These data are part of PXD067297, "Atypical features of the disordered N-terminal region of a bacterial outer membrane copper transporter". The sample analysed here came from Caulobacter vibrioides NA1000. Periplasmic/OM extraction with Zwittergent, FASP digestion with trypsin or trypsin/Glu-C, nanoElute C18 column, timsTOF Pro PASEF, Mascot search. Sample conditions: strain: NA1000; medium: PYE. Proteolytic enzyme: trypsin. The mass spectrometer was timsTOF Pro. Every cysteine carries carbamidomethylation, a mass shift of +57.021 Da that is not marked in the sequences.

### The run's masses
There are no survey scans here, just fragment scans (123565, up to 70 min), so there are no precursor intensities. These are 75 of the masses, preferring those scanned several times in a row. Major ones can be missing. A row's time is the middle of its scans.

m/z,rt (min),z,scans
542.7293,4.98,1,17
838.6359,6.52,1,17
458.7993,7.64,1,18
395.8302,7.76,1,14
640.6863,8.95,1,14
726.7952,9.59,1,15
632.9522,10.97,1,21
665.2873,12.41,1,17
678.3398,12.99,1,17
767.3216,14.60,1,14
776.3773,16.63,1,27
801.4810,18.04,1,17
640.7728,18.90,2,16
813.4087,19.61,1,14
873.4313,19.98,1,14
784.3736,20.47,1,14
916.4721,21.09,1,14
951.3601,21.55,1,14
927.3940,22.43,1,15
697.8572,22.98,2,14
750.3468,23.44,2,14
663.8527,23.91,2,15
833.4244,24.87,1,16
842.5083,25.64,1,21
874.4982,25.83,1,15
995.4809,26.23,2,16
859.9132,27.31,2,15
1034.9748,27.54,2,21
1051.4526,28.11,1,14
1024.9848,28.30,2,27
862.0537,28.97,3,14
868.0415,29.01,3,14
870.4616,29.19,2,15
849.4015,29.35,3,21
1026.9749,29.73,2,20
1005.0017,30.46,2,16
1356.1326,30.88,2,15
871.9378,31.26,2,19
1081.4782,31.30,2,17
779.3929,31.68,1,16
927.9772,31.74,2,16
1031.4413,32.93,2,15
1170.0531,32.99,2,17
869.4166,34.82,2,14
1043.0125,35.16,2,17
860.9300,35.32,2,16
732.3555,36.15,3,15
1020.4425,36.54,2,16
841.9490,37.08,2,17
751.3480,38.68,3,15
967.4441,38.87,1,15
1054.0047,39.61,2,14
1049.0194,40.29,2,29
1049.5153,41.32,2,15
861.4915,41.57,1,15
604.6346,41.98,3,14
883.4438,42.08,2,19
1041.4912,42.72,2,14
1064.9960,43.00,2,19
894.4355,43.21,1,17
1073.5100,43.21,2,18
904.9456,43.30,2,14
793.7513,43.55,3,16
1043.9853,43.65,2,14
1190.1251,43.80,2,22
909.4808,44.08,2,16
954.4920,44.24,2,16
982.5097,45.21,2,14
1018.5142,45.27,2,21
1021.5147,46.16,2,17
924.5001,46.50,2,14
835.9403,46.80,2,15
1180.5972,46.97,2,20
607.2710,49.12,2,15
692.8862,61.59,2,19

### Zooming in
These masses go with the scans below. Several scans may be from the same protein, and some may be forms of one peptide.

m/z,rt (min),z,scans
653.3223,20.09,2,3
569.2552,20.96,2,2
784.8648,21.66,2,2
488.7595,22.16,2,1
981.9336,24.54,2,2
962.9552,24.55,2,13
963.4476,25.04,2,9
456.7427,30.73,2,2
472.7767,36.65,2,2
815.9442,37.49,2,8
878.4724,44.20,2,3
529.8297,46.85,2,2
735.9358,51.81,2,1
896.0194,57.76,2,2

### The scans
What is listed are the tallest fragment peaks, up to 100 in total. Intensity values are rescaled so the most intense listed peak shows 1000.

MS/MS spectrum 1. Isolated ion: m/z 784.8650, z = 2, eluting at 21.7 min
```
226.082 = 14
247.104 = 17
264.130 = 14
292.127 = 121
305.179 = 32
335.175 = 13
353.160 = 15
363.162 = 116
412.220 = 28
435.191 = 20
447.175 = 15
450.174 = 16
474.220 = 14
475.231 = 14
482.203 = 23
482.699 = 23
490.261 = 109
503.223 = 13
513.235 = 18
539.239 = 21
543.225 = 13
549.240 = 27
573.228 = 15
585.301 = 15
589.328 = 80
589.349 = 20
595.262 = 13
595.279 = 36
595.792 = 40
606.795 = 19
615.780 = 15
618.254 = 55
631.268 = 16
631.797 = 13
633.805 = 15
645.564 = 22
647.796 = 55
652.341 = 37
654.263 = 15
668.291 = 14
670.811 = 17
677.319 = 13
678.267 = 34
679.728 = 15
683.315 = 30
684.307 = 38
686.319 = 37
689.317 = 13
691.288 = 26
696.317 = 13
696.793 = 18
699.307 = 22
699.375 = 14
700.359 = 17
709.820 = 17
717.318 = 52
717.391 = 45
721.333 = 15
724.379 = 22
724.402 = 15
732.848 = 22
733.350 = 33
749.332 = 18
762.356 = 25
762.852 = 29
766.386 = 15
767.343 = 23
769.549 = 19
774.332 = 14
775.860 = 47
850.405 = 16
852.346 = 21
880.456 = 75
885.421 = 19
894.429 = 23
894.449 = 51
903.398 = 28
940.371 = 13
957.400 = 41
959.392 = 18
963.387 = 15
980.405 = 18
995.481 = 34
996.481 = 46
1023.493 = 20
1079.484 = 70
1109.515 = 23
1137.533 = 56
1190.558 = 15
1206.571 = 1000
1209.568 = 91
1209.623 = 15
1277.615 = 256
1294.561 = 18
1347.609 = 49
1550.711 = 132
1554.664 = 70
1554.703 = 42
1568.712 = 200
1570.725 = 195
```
Peak annotations:
305.179 → y3
490.261 → y5
589.328 → y6
717.391 → y7
880.456 → y8
995.481 → y9
1109.515 → y10
1206.571 → y11
1277.615 → y12
292.127 → b3
363.162 → b4
852.346 → b8
980.405 → b9
1079.484 → b10
699.375 → y7-H2O
700.359 → y7-NH3
595.279 → y11-NH3++
963.387 → b9-NH3
1347.609 → b13-H2O
264.130 → a3
775.860 → prec-H2O++
618.254 → int(PNDYQ)
717.318 → int(PNDYQV)
Candidate: AGYAPNDYQVGQTGK (near certain, 99%)
From: Electron transfer flavoprotein subunit alpha (CCNA_00763, A0A0H3C7R1)

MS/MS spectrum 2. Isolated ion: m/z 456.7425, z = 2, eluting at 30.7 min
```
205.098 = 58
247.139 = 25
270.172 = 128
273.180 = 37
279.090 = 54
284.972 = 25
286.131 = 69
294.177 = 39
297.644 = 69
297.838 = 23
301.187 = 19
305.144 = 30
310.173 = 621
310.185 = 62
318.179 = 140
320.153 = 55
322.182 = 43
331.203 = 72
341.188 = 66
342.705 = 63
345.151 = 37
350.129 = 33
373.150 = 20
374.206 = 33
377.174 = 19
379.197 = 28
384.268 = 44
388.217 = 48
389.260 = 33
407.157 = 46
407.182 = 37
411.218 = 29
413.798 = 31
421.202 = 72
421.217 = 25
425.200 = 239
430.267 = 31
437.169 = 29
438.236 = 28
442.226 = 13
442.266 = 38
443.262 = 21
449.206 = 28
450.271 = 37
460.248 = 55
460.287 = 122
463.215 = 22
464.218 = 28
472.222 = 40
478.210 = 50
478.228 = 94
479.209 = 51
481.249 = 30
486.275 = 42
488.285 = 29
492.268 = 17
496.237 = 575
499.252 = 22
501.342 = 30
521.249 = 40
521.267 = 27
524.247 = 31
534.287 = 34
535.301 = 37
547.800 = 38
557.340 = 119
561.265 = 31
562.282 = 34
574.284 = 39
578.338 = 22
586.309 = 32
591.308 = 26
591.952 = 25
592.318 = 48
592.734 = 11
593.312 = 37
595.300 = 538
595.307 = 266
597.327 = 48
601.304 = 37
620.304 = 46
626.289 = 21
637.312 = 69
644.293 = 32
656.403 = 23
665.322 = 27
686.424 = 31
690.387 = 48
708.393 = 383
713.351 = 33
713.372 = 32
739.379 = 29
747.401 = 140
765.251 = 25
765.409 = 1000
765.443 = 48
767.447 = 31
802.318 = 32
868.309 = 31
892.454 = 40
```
Peak annotations:
310.173 → y2
425.200 → y3
496.237 → y4
595.307 → y5
708.393 → y6
765.409 → y7
205.098 → b2
318.179 → b3
488.285 → b5
478.228 → y4-H2O
479.209 → y4-NH3
747.401 → y7-H2O
374.206 → y7-H2O++
460.287 → a5
Candidate: FGLVADYK (near certain, 99%)
From: Electron transfer flavoprotein subunit alpha (CCNA_00763, A0A0H3C7R1)

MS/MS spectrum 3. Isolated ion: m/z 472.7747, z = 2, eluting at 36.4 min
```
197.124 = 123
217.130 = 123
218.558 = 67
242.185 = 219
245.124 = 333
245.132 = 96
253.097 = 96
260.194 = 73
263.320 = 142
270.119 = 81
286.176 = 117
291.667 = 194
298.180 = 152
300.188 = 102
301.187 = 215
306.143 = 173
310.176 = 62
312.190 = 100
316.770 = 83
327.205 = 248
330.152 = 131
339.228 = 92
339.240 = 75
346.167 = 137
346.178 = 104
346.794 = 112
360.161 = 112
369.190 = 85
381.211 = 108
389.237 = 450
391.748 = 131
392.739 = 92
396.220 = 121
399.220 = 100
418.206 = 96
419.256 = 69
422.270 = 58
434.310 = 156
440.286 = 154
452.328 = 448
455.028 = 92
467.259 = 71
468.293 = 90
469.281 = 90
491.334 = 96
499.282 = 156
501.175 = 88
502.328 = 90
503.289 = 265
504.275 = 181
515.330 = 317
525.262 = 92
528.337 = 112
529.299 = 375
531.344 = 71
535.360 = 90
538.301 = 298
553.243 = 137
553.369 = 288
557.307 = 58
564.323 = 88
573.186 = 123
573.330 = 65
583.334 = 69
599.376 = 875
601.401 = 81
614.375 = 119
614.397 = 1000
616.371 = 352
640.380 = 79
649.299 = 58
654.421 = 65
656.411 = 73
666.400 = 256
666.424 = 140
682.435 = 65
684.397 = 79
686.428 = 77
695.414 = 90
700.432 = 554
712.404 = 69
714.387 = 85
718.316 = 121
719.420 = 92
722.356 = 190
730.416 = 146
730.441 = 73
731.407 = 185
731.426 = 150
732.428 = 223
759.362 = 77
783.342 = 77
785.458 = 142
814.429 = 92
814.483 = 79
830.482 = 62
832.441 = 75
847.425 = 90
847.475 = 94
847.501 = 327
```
Peak annotations:
389.237 → y3
502.328 → y4
599.376 → y5
300.188 → y5++
700.432 → y6
847.501 → y7
245.132 → b2
346.178 → b3
684.397 → b6
830.482 → y7-NH3
538.301 → b5-H2O
666.400 → b6-H2O
217.130 → a2
339.240 → int(PIK)
440.286 → int(TPIK)
452.328 → int(PIKL)
Candidate: PFTPIKLE (near certain, 98%)
From: 6-phosphogluconolactonase (pgl, Q9A6N1)

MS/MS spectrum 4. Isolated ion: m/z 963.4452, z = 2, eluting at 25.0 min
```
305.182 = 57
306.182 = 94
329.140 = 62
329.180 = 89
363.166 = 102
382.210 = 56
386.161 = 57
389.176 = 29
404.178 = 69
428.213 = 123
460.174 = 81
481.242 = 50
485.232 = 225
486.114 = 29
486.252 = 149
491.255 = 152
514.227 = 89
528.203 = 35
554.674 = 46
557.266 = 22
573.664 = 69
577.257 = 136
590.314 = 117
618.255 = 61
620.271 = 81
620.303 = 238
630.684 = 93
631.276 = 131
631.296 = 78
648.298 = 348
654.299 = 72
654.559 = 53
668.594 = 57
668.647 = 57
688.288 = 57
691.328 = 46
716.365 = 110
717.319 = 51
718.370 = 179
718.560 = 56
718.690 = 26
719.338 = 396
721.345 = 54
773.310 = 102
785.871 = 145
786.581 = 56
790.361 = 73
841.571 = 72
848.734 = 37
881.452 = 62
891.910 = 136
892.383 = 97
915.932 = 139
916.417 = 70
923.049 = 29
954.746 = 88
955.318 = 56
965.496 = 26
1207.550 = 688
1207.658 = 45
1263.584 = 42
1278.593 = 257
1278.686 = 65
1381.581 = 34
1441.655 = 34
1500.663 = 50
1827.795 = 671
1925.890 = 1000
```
Peak annotations:
305.182 → y3
491.255 → y5
590.314 → y6
718.370 → y7
881.452 → y8
1207.550 → y11
1278.593 → y12
1441.655 → y13
721.345 → y13++
428.213 → b5
485.232 → b6
648.298 → b7
719.338 → b8
631.296 → y12-NH3++
620.303 → a7
1925.890 → prec
363.166 → int(AGYA)
618.255 → int(PNDYQ)
717.319 → int(PNDYQV)
Candidate: AAVDAGYAPNDYQVGQ(+0.98)TGK (very likely, 95%)
From: Electron transfer flavoprotein subunit alpha (CCNA_00763, A0A0H3C7R1)

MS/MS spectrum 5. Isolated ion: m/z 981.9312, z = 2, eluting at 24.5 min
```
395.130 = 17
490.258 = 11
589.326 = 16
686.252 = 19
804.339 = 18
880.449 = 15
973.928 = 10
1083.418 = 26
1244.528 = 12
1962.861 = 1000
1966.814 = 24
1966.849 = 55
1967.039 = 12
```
Peak annotations:
490.258 → y5
589.326 → y6
880.449 → y8
1244.528 → y11
1083.418 → b11
1962.861 → prec
Candidate: AAVDAGYAPNDYQVGQTGK with a potassium ion in place of a proton (+37.956 Da) (unlocalised) (toss-up, 40%) or other (toss-up, 60%)
From: Electron transfer flavoprotein subunit alpha (CCNA_00763, A0A0H3C7R1), if the peptide is right

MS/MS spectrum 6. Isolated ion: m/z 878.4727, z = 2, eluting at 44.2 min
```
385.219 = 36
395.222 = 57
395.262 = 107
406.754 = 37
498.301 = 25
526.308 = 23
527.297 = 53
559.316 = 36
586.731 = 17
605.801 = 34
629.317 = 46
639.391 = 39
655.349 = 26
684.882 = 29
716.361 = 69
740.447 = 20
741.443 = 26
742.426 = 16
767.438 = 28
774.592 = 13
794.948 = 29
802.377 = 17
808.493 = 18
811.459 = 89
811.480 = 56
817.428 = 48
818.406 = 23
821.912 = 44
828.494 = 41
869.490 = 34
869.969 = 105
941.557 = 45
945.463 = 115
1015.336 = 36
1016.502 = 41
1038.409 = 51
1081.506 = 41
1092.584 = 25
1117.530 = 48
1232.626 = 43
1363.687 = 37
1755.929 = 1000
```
Peak annotations:
629.317 → y5
716.361 → y6
945.463 → y8
1016.502 → y9
1117.530 → y10
821.912 → y15++
395.262 → b4
526.308 → b5
639.391 → b6
740.447 → b7
811.480 → b8
385.219 → y3-H2O
869.969 → prec-NH3++
1755.929 → prec
Candidate: IPALMLTAQTSPEDIR (near certain, 99%)
From: Two-component receiver domain protein (CCNA_00625, A0A0H3C5W1)

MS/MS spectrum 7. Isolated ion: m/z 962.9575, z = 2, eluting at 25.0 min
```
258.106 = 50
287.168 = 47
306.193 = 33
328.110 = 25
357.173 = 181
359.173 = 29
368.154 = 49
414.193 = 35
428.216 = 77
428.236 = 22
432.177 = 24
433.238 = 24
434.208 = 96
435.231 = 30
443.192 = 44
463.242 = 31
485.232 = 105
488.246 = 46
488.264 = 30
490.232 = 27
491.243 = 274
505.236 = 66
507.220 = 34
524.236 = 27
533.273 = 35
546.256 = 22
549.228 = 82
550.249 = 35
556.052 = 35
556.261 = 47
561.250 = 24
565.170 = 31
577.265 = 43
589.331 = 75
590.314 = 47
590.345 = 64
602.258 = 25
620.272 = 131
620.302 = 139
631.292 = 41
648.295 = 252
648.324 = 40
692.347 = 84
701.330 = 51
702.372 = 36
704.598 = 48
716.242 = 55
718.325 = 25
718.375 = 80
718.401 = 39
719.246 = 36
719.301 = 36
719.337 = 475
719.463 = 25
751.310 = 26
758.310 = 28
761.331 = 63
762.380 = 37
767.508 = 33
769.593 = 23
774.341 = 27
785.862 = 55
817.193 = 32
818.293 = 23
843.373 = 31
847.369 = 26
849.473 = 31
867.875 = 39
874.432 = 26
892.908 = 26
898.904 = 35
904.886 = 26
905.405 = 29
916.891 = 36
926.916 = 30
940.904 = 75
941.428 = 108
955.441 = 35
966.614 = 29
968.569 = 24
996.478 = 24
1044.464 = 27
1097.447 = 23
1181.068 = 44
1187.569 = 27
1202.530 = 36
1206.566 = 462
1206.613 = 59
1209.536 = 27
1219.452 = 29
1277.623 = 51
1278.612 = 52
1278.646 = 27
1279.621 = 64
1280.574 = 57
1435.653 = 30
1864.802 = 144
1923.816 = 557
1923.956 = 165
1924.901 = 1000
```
Compared with scan 4, the neutral mass is about 0.98 Da lighter. Recurring here: scan 4's b5, b6, b7 and b8. Moved by the same mass: that scan's y6 to 589.331, y11 to 1206.566, y12 to 1277.623.
Peak annotations:
433.238 → y4
589.331 → y6
1206.566 → y11
1277.623 → y12
357.173 → b4
428.216 → b5
485.232 → b6
648.295 → b7
719.337 → b8
1435.653 → b14
287.168 → y3-H2O
546.256 → y10-H2O++
701.330 → b8-H2O
620.302 → a7
1924.901 → prec
Candidate: AAVDAGYAPNDYQVGQTGK (very likely, 90%)
From: Electron transfer flavoprotein subunit alpha (CCNA_00763, A0A0H3C7R1)

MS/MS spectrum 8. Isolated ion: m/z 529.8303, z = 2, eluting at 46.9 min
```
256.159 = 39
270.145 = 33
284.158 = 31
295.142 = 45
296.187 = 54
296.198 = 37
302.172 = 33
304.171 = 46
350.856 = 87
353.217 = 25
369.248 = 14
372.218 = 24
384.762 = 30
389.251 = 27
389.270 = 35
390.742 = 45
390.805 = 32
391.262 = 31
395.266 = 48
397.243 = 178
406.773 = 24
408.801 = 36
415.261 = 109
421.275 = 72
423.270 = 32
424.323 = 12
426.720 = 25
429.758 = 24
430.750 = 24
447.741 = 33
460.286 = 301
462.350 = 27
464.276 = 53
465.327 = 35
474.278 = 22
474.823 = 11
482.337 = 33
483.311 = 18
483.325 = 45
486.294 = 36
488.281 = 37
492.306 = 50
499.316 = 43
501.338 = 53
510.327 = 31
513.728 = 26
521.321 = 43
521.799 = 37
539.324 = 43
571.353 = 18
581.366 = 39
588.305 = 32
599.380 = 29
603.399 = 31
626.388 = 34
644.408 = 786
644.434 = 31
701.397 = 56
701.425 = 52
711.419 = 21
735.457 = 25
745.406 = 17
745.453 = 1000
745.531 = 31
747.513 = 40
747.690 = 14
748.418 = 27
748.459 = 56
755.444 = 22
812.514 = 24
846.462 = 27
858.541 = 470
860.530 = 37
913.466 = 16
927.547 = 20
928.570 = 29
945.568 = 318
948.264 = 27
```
Peak annotations:
389.251 → y3
460.286 → y4
644.408 → y6
745.453 → y7
858.541 → y8
945.568 → y9
415.261 → b4
599.380 → b6
372.218 → y3-NH3
626.388 → y6-H2O
927.547 → y9-H2O
464.276 → y9-H2O++
296.198 → b3-H2O
397.243 → b4-H2O
510.327 → b5-H2O
581.366 → b6-H2O
521.321 → prec-NH3++
284.158 → int(SLT-H2O)
302.172 → int(SLT)
369.248 → int(LAAL)
Candidate: LSLTLAALTR (near certain, 99%)
From: 6-phosphogluconolactonase (pgl, Q9A6N1)

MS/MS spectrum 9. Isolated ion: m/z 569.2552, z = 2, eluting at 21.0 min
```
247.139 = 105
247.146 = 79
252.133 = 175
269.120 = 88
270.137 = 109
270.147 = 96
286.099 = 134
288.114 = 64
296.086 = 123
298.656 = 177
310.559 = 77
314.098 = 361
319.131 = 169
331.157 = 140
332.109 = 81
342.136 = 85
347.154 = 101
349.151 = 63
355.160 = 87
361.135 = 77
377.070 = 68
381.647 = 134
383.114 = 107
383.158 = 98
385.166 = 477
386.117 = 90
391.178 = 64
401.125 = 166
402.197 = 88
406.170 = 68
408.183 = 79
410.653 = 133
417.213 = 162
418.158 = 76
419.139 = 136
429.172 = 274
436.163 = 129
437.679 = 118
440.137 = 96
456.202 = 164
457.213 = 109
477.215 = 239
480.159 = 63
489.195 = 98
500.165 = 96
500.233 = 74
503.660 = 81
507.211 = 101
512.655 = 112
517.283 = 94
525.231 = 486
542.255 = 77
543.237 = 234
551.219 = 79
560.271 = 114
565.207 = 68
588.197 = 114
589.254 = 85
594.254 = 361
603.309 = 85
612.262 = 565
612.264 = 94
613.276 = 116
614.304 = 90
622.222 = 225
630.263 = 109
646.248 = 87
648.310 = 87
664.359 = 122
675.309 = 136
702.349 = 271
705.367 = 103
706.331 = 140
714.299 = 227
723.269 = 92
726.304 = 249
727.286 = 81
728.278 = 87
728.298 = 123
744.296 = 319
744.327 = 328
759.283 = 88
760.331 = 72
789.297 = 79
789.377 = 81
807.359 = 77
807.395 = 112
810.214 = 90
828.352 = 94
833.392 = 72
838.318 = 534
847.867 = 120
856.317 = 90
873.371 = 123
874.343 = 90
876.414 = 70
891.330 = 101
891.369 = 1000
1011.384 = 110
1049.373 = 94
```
Peak annotations:
436.163 → y4
507.211 → y5
622.222 → y6
723.269 → y7
891.369 → y9
247.146 → b2
702.349 → b7
789.377 → b8
876.414 → b9
332.109 → y3-NH3
418.158 → y4-H2O
419.139 → y4-NH3
489.195 → y5-H2O
873.371 → y9-H2O
874.343 → y9-NH3
Candidate: FVPATDASSNE (near certain, 99%)
From: 6-phosphogluconolactonase (pgl, Q9A6N1)

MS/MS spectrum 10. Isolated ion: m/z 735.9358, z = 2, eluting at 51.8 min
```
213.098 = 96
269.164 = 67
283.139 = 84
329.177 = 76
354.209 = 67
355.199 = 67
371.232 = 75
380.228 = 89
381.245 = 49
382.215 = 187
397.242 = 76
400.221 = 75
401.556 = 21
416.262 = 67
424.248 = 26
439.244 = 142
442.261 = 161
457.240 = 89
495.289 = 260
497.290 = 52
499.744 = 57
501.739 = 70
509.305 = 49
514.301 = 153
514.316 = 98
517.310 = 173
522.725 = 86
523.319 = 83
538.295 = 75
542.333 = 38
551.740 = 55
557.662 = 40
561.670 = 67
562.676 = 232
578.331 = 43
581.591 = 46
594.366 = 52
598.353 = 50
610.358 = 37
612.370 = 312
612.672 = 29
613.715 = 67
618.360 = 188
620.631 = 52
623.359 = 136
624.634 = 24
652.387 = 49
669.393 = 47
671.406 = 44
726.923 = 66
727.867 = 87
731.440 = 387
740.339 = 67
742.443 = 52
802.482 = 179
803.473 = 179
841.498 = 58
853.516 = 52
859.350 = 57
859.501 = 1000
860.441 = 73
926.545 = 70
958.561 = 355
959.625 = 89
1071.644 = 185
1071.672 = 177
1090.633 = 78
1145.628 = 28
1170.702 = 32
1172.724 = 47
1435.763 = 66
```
Peak annotations:
416.262 → y4
517.310 → y5
618.360 → y6
731.440 → y7
802.482 → y8
859.501 → y9
958.561 → y10
1071.644 → y11
1170.702 → y12
400.221 → b5
612.370 → b7
669.393 → b8
853.516 → b10
841.498 → y9-H2O
283.139 → b4-H2O
382.215 → b5-H2O
495.289 → b6-H2O
594.366 → b7-H2O
726.923 → prec-H2O++
371.232 → int(ASVL)
Candidate: AAASVLVGALTTAVAR (near certain, 99%)
From: 6-phosphogluconolactonase (pgl, Q9A6N1)

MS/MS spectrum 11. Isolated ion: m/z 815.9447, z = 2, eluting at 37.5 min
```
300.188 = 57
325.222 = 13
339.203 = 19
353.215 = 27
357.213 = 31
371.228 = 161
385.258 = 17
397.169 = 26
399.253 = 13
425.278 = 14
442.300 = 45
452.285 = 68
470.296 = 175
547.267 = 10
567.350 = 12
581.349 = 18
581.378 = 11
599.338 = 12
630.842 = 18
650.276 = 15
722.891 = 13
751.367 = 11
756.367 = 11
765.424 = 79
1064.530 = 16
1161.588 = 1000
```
Peak annotations:
385.258 → y3
765.424 → y7
1064.530 → y10
1161.588 → y11
722.891 → y14++
300.188 → b3
371.228 → b4
470.296 → b5
567.350 → b6
353.215 → b4-H2O
452.285 → b5-H2O
442.300 → a5
397.169 → int(PPSD)
Candidate: SVLAVPPSDPAPDLPR (very likely, 90%)
From: 6-phosphogluconolactonase (pgl, Q9A6N1)

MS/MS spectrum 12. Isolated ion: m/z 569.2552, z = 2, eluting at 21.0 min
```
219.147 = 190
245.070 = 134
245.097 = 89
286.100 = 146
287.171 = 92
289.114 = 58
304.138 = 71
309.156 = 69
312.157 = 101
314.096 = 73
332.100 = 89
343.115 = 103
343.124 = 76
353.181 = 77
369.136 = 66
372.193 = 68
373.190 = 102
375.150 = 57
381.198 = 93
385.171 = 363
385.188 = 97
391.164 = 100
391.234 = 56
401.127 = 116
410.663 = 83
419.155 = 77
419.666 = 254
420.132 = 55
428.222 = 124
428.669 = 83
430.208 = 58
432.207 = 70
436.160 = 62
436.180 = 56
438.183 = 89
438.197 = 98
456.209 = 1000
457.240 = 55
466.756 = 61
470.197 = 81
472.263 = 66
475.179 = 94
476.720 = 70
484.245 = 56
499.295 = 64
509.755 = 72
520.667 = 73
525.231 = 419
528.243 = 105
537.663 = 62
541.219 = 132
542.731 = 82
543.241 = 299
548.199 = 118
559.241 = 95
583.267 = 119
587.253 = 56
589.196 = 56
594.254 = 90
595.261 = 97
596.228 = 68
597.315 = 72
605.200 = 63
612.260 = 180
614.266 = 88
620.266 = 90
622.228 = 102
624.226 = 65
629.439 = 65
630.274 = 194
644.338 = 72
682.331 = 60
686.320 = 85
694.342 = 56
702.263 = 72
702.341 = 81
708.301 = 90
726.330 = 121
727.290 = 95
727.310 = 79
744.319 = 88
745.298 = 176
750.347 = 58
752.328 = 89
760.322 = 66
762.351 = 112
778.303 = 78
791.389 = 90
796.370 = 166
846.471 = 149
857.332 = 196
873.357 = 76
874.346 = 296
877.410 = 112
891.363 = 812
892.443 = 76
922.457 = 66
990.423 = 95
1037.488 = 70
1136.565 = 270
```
The same precursor as scan 9 and at about the same time. The peaks in common include that scan's b7, y4, y6 and y9.
Peak annotations:
436.160 → y4
622.228 → y6
891.363 → y9
990.423 → y10
702.341 → b7
605.200 → y6-NH3
873.357 → y9-H2O
874.346 → y9-NH3
219.147 → a2
Candidate: FVPATDASSNE (likely, 65%) or other (long shot, 35%)
From: 6-phosphogluconolactonase (pgl, Q9A6N1), if the peptide is right

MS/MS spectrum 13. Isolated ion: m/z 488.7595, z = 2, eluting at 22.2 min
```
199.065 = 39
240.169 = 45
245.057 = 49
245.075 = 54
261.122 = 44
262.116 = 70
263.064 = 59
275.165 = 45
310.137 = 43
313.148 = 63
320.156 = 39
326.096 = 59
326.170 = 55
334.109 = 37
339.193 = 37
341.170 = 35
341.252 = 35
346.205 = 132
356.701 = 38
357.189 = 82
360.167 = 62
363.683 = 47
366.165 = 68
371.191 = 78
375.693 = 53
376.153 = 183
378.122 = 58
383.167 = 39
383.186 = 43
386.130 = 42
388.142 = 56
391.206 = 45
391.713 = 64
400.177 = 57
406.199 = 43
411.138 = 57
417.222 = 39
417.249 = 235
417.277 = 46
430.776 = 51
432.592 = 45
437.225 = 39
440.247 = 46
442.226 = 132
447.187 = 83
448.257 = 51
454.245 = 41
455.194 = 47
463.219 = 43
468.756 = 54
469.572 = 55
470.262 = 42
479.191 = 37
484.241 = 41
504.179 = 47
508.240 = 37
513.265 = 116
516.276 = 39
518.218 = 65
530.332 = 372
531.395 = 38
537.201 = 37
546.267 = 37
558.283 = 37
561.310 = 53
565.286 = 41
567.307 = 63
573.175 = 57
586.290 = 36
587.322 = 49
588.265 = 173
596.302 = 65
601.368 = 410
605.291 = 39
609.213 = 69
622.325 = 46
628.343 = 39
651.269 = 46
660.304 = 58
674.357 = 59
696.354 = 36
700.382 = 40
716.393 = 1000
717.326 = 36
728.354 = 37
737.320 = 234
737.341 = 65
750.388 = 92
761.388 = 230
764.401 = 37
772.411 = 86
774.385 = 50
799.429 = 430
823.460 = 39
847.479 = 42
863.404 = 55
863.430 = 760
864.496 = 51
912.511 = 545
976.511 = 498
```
Peak annotations:
346.205 → y4
417.249 → y5
530.332 → y6
601.368 → y7
716.393 → y8
863.430 → y9
261.122 → b2
376.153 → b3
447.187 → b4
799.429 → y9-CH4SO
976.511 → prec
334.109 → int(M(+15.99)DA)
371.191 → int(DALA)
Candidate: LM(+15.99)DALAAAGK (near certain, 99%)
From: Electron transfer flavoprotein subunit alpha (CCNA_00763, A0A0H3C7R1)

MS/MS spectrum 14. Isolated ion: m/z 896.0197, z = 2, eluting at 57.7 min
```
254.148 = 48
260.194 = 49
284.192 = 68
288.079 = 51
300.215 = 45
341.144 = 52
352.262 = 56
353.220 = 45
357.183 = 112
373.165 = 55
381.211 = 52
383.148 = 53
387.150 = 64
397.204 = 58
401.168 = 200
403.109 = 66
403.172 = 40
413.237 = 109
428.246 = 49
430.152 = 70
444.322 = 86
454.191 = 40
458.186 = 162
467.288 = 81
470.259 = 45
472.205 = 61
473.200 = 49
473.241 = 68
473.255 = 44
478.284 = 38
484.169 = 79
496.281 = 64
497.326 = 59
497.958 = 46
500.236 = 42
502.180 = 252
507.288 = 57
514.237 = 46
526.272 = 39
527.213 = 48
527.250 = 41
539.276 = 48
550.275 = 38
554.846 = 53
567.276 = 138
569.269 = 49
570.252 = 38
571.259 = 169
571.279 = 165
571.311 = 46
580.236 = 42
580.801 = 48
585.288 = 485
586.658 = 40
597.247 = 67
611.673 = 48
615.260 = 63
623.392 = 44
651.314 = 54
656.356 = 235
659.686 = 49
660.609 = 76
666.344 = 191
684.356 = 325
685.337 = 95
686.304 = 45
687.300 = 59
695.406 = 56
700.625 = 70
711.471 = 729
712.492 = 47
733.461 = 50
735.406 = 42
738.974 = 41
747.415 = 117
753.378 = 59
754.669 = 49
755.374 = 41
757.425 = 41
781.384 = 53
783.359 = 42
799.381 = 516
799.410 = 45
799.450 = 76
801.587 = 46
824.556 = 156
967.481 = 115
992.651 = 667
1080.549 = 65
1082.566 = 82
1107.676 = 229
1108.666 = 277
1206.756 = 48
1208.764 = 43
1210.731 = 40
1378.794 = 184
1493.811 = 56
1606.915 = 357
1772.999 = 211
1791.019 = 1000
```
Peak annotations:
260.194 → y2
444.322 → y4
711.471 → y7
824.556 → y8
992.651 → y10
1107.676 → y11
1206.756 → y12
1378.794 → y14
1493.811 → y15
747.415 → y15++
1606.915 → y16
413.237 → b4
470.259 → b5
585.288 → b6
684.356 → b7
799.381 → b8
967.481 → b10
1080.549 → b11
567.276 → b6-H2O
666.344 → b7-H2O
781.384 → b8-H2O
656.356 → a7
1791.019 → prec
387.150 → int(DGDV)
401.168 → int(LDGD)
Candidate: ALLDGDVDPALPVAAILK (near certain, 99%)
From: 6-phosphogluconolactonase (pgl, Q9A6N1)

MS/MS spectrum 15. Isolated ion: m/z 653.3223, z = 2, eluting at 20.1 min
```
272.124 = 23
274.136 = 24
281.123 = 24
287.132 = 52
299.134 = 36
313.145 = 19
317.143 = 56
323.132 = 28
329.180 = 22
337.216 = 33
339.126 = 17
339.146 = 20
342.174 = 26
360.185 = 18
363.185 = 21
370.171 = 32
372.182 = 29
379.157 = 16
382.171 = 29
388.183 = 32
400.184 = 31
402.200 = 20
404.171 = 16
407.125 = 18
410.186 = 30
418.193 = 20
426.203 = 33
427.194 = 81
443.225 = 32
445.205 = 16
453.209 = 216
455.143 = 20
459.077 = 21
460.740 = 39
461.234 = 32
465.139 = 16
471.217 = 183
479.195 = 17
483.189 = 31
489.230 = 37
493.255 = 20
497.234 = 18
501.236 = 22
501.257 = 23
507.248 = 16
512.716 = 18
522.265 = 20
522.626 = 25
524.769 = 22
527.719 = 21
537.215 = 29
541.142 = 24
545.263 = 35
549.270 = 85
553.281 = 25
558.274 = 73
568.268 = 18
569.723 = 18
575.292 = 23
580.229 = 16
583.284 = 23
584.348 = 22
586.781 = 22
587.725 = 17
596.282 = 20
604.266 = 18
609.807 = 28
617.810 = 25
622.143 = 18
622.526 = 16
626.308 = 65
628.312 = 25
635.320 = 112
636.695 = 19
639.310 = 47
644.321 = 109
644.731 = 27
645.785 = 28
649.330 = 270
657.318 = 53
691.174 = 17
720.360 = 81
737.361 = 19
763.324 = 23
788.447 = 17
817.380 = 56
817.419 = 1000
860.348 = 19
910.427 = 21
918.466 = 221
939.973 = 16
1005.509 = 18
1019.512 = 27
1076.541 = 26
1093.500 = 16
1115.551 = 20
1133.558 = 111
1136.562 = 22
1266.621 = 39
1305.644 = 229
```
Peak annotations:
453.209 → y3
649.330 → y5
720.360 → y6
817.419 → y7
918.466 → y8
1019.512 → y9
1076.541 → y10
1133.558 → y11
617.810 → y12++
287.132 → b4
388.183 → b5
489.230 → b6
657.318 → b8
501.257 → y9-H2O++
1115.551 → y11-H2O
558.274 → y11-H2O++
370.171 → b5-H2O
471.217 → b6-H2O
568.268 → b7-H2O
639.310 → b8-H2O
360.185 → a5
461.234 → a6
644.321 → prec-H2O++
1305.644 → prec
317.143 → int(TGGT)
Candidate: ATGGTTPAPVYDR (near certain, 99%)
From: 6-phosphogluconolactonase (pgl, Q9A6N1)

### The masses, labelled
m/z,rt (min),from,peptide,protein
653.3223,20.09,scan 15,ATGGTTPAPVYDR,pgl
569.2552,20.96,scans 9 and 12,FVPATDASSNE,pgl
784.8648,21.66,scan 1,AGYAPNDYQVGQTGK,Electron transfer flavoprotein subunit alpha (A0A0H3C7R1)
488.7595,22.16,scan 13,LM(+15.99)DALAAAGK,Electron transfer flavoprotein subunit alpha (A0A0H3C7R1)
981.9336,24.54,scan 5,AAVDAGYAPNDYQVGQTGK + a potassium ion in place of a proton (+37.956 Da) (site open) (only a guess),"Electron transfer flavoprotein subunit alpha (A0A0H3C7R1), if the peptide is right"
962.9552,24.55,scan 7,AAVDAGYAPNDYQVGQTGK,Electron transfer flavoprotein subunit alpha (A0A0H3C7R1)
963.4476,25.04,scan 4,AAVDAGYAPNDYQVGQ(+0.98)TGK,Electron transfer flavoprotein subunit alpha (A0A0H3C7R1)
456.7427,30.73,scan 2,FGLVADYK,Electron transfer flavoprotein subunit alpha (A0A0H3C7R1)
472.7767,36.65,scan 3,PFTPIKLE,pgl
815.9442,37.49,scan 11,SVLAVPPSDPAPDLPR,pgl
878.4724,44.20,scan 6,IPALMLTAQTSPEDIR,Two-component receiver domain protein (A0A0H3C5W1)
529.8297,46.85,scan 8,LSLTLAALTR,pgl
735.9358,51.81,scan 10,AAASVLVGALTTAVAR,pgl
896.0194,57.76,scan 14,ALLDGDVDPALPVAAILK,pgl

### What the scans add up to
- Scans 1, 2, 4, 7 and 13: 4 peptides of Electron transfer flavoprotein subunit alpha (CCNA_00763, A0A0H3C7R1). These scans cover residues 228-246, 291-298 and 304-313 of its 313 residues. Scan 5 may belong here too.
- Scans 3, 8, 9, 10, 11, 14 and 15: 7 peptides of 6-phosphogluconolactonase (pgl, Q9A6N1). These scans cover residues 2-9, 20-35, 43-55, 75-85, 163-188 and 203-220 of its 232 residues. Scan 12 may belong here too.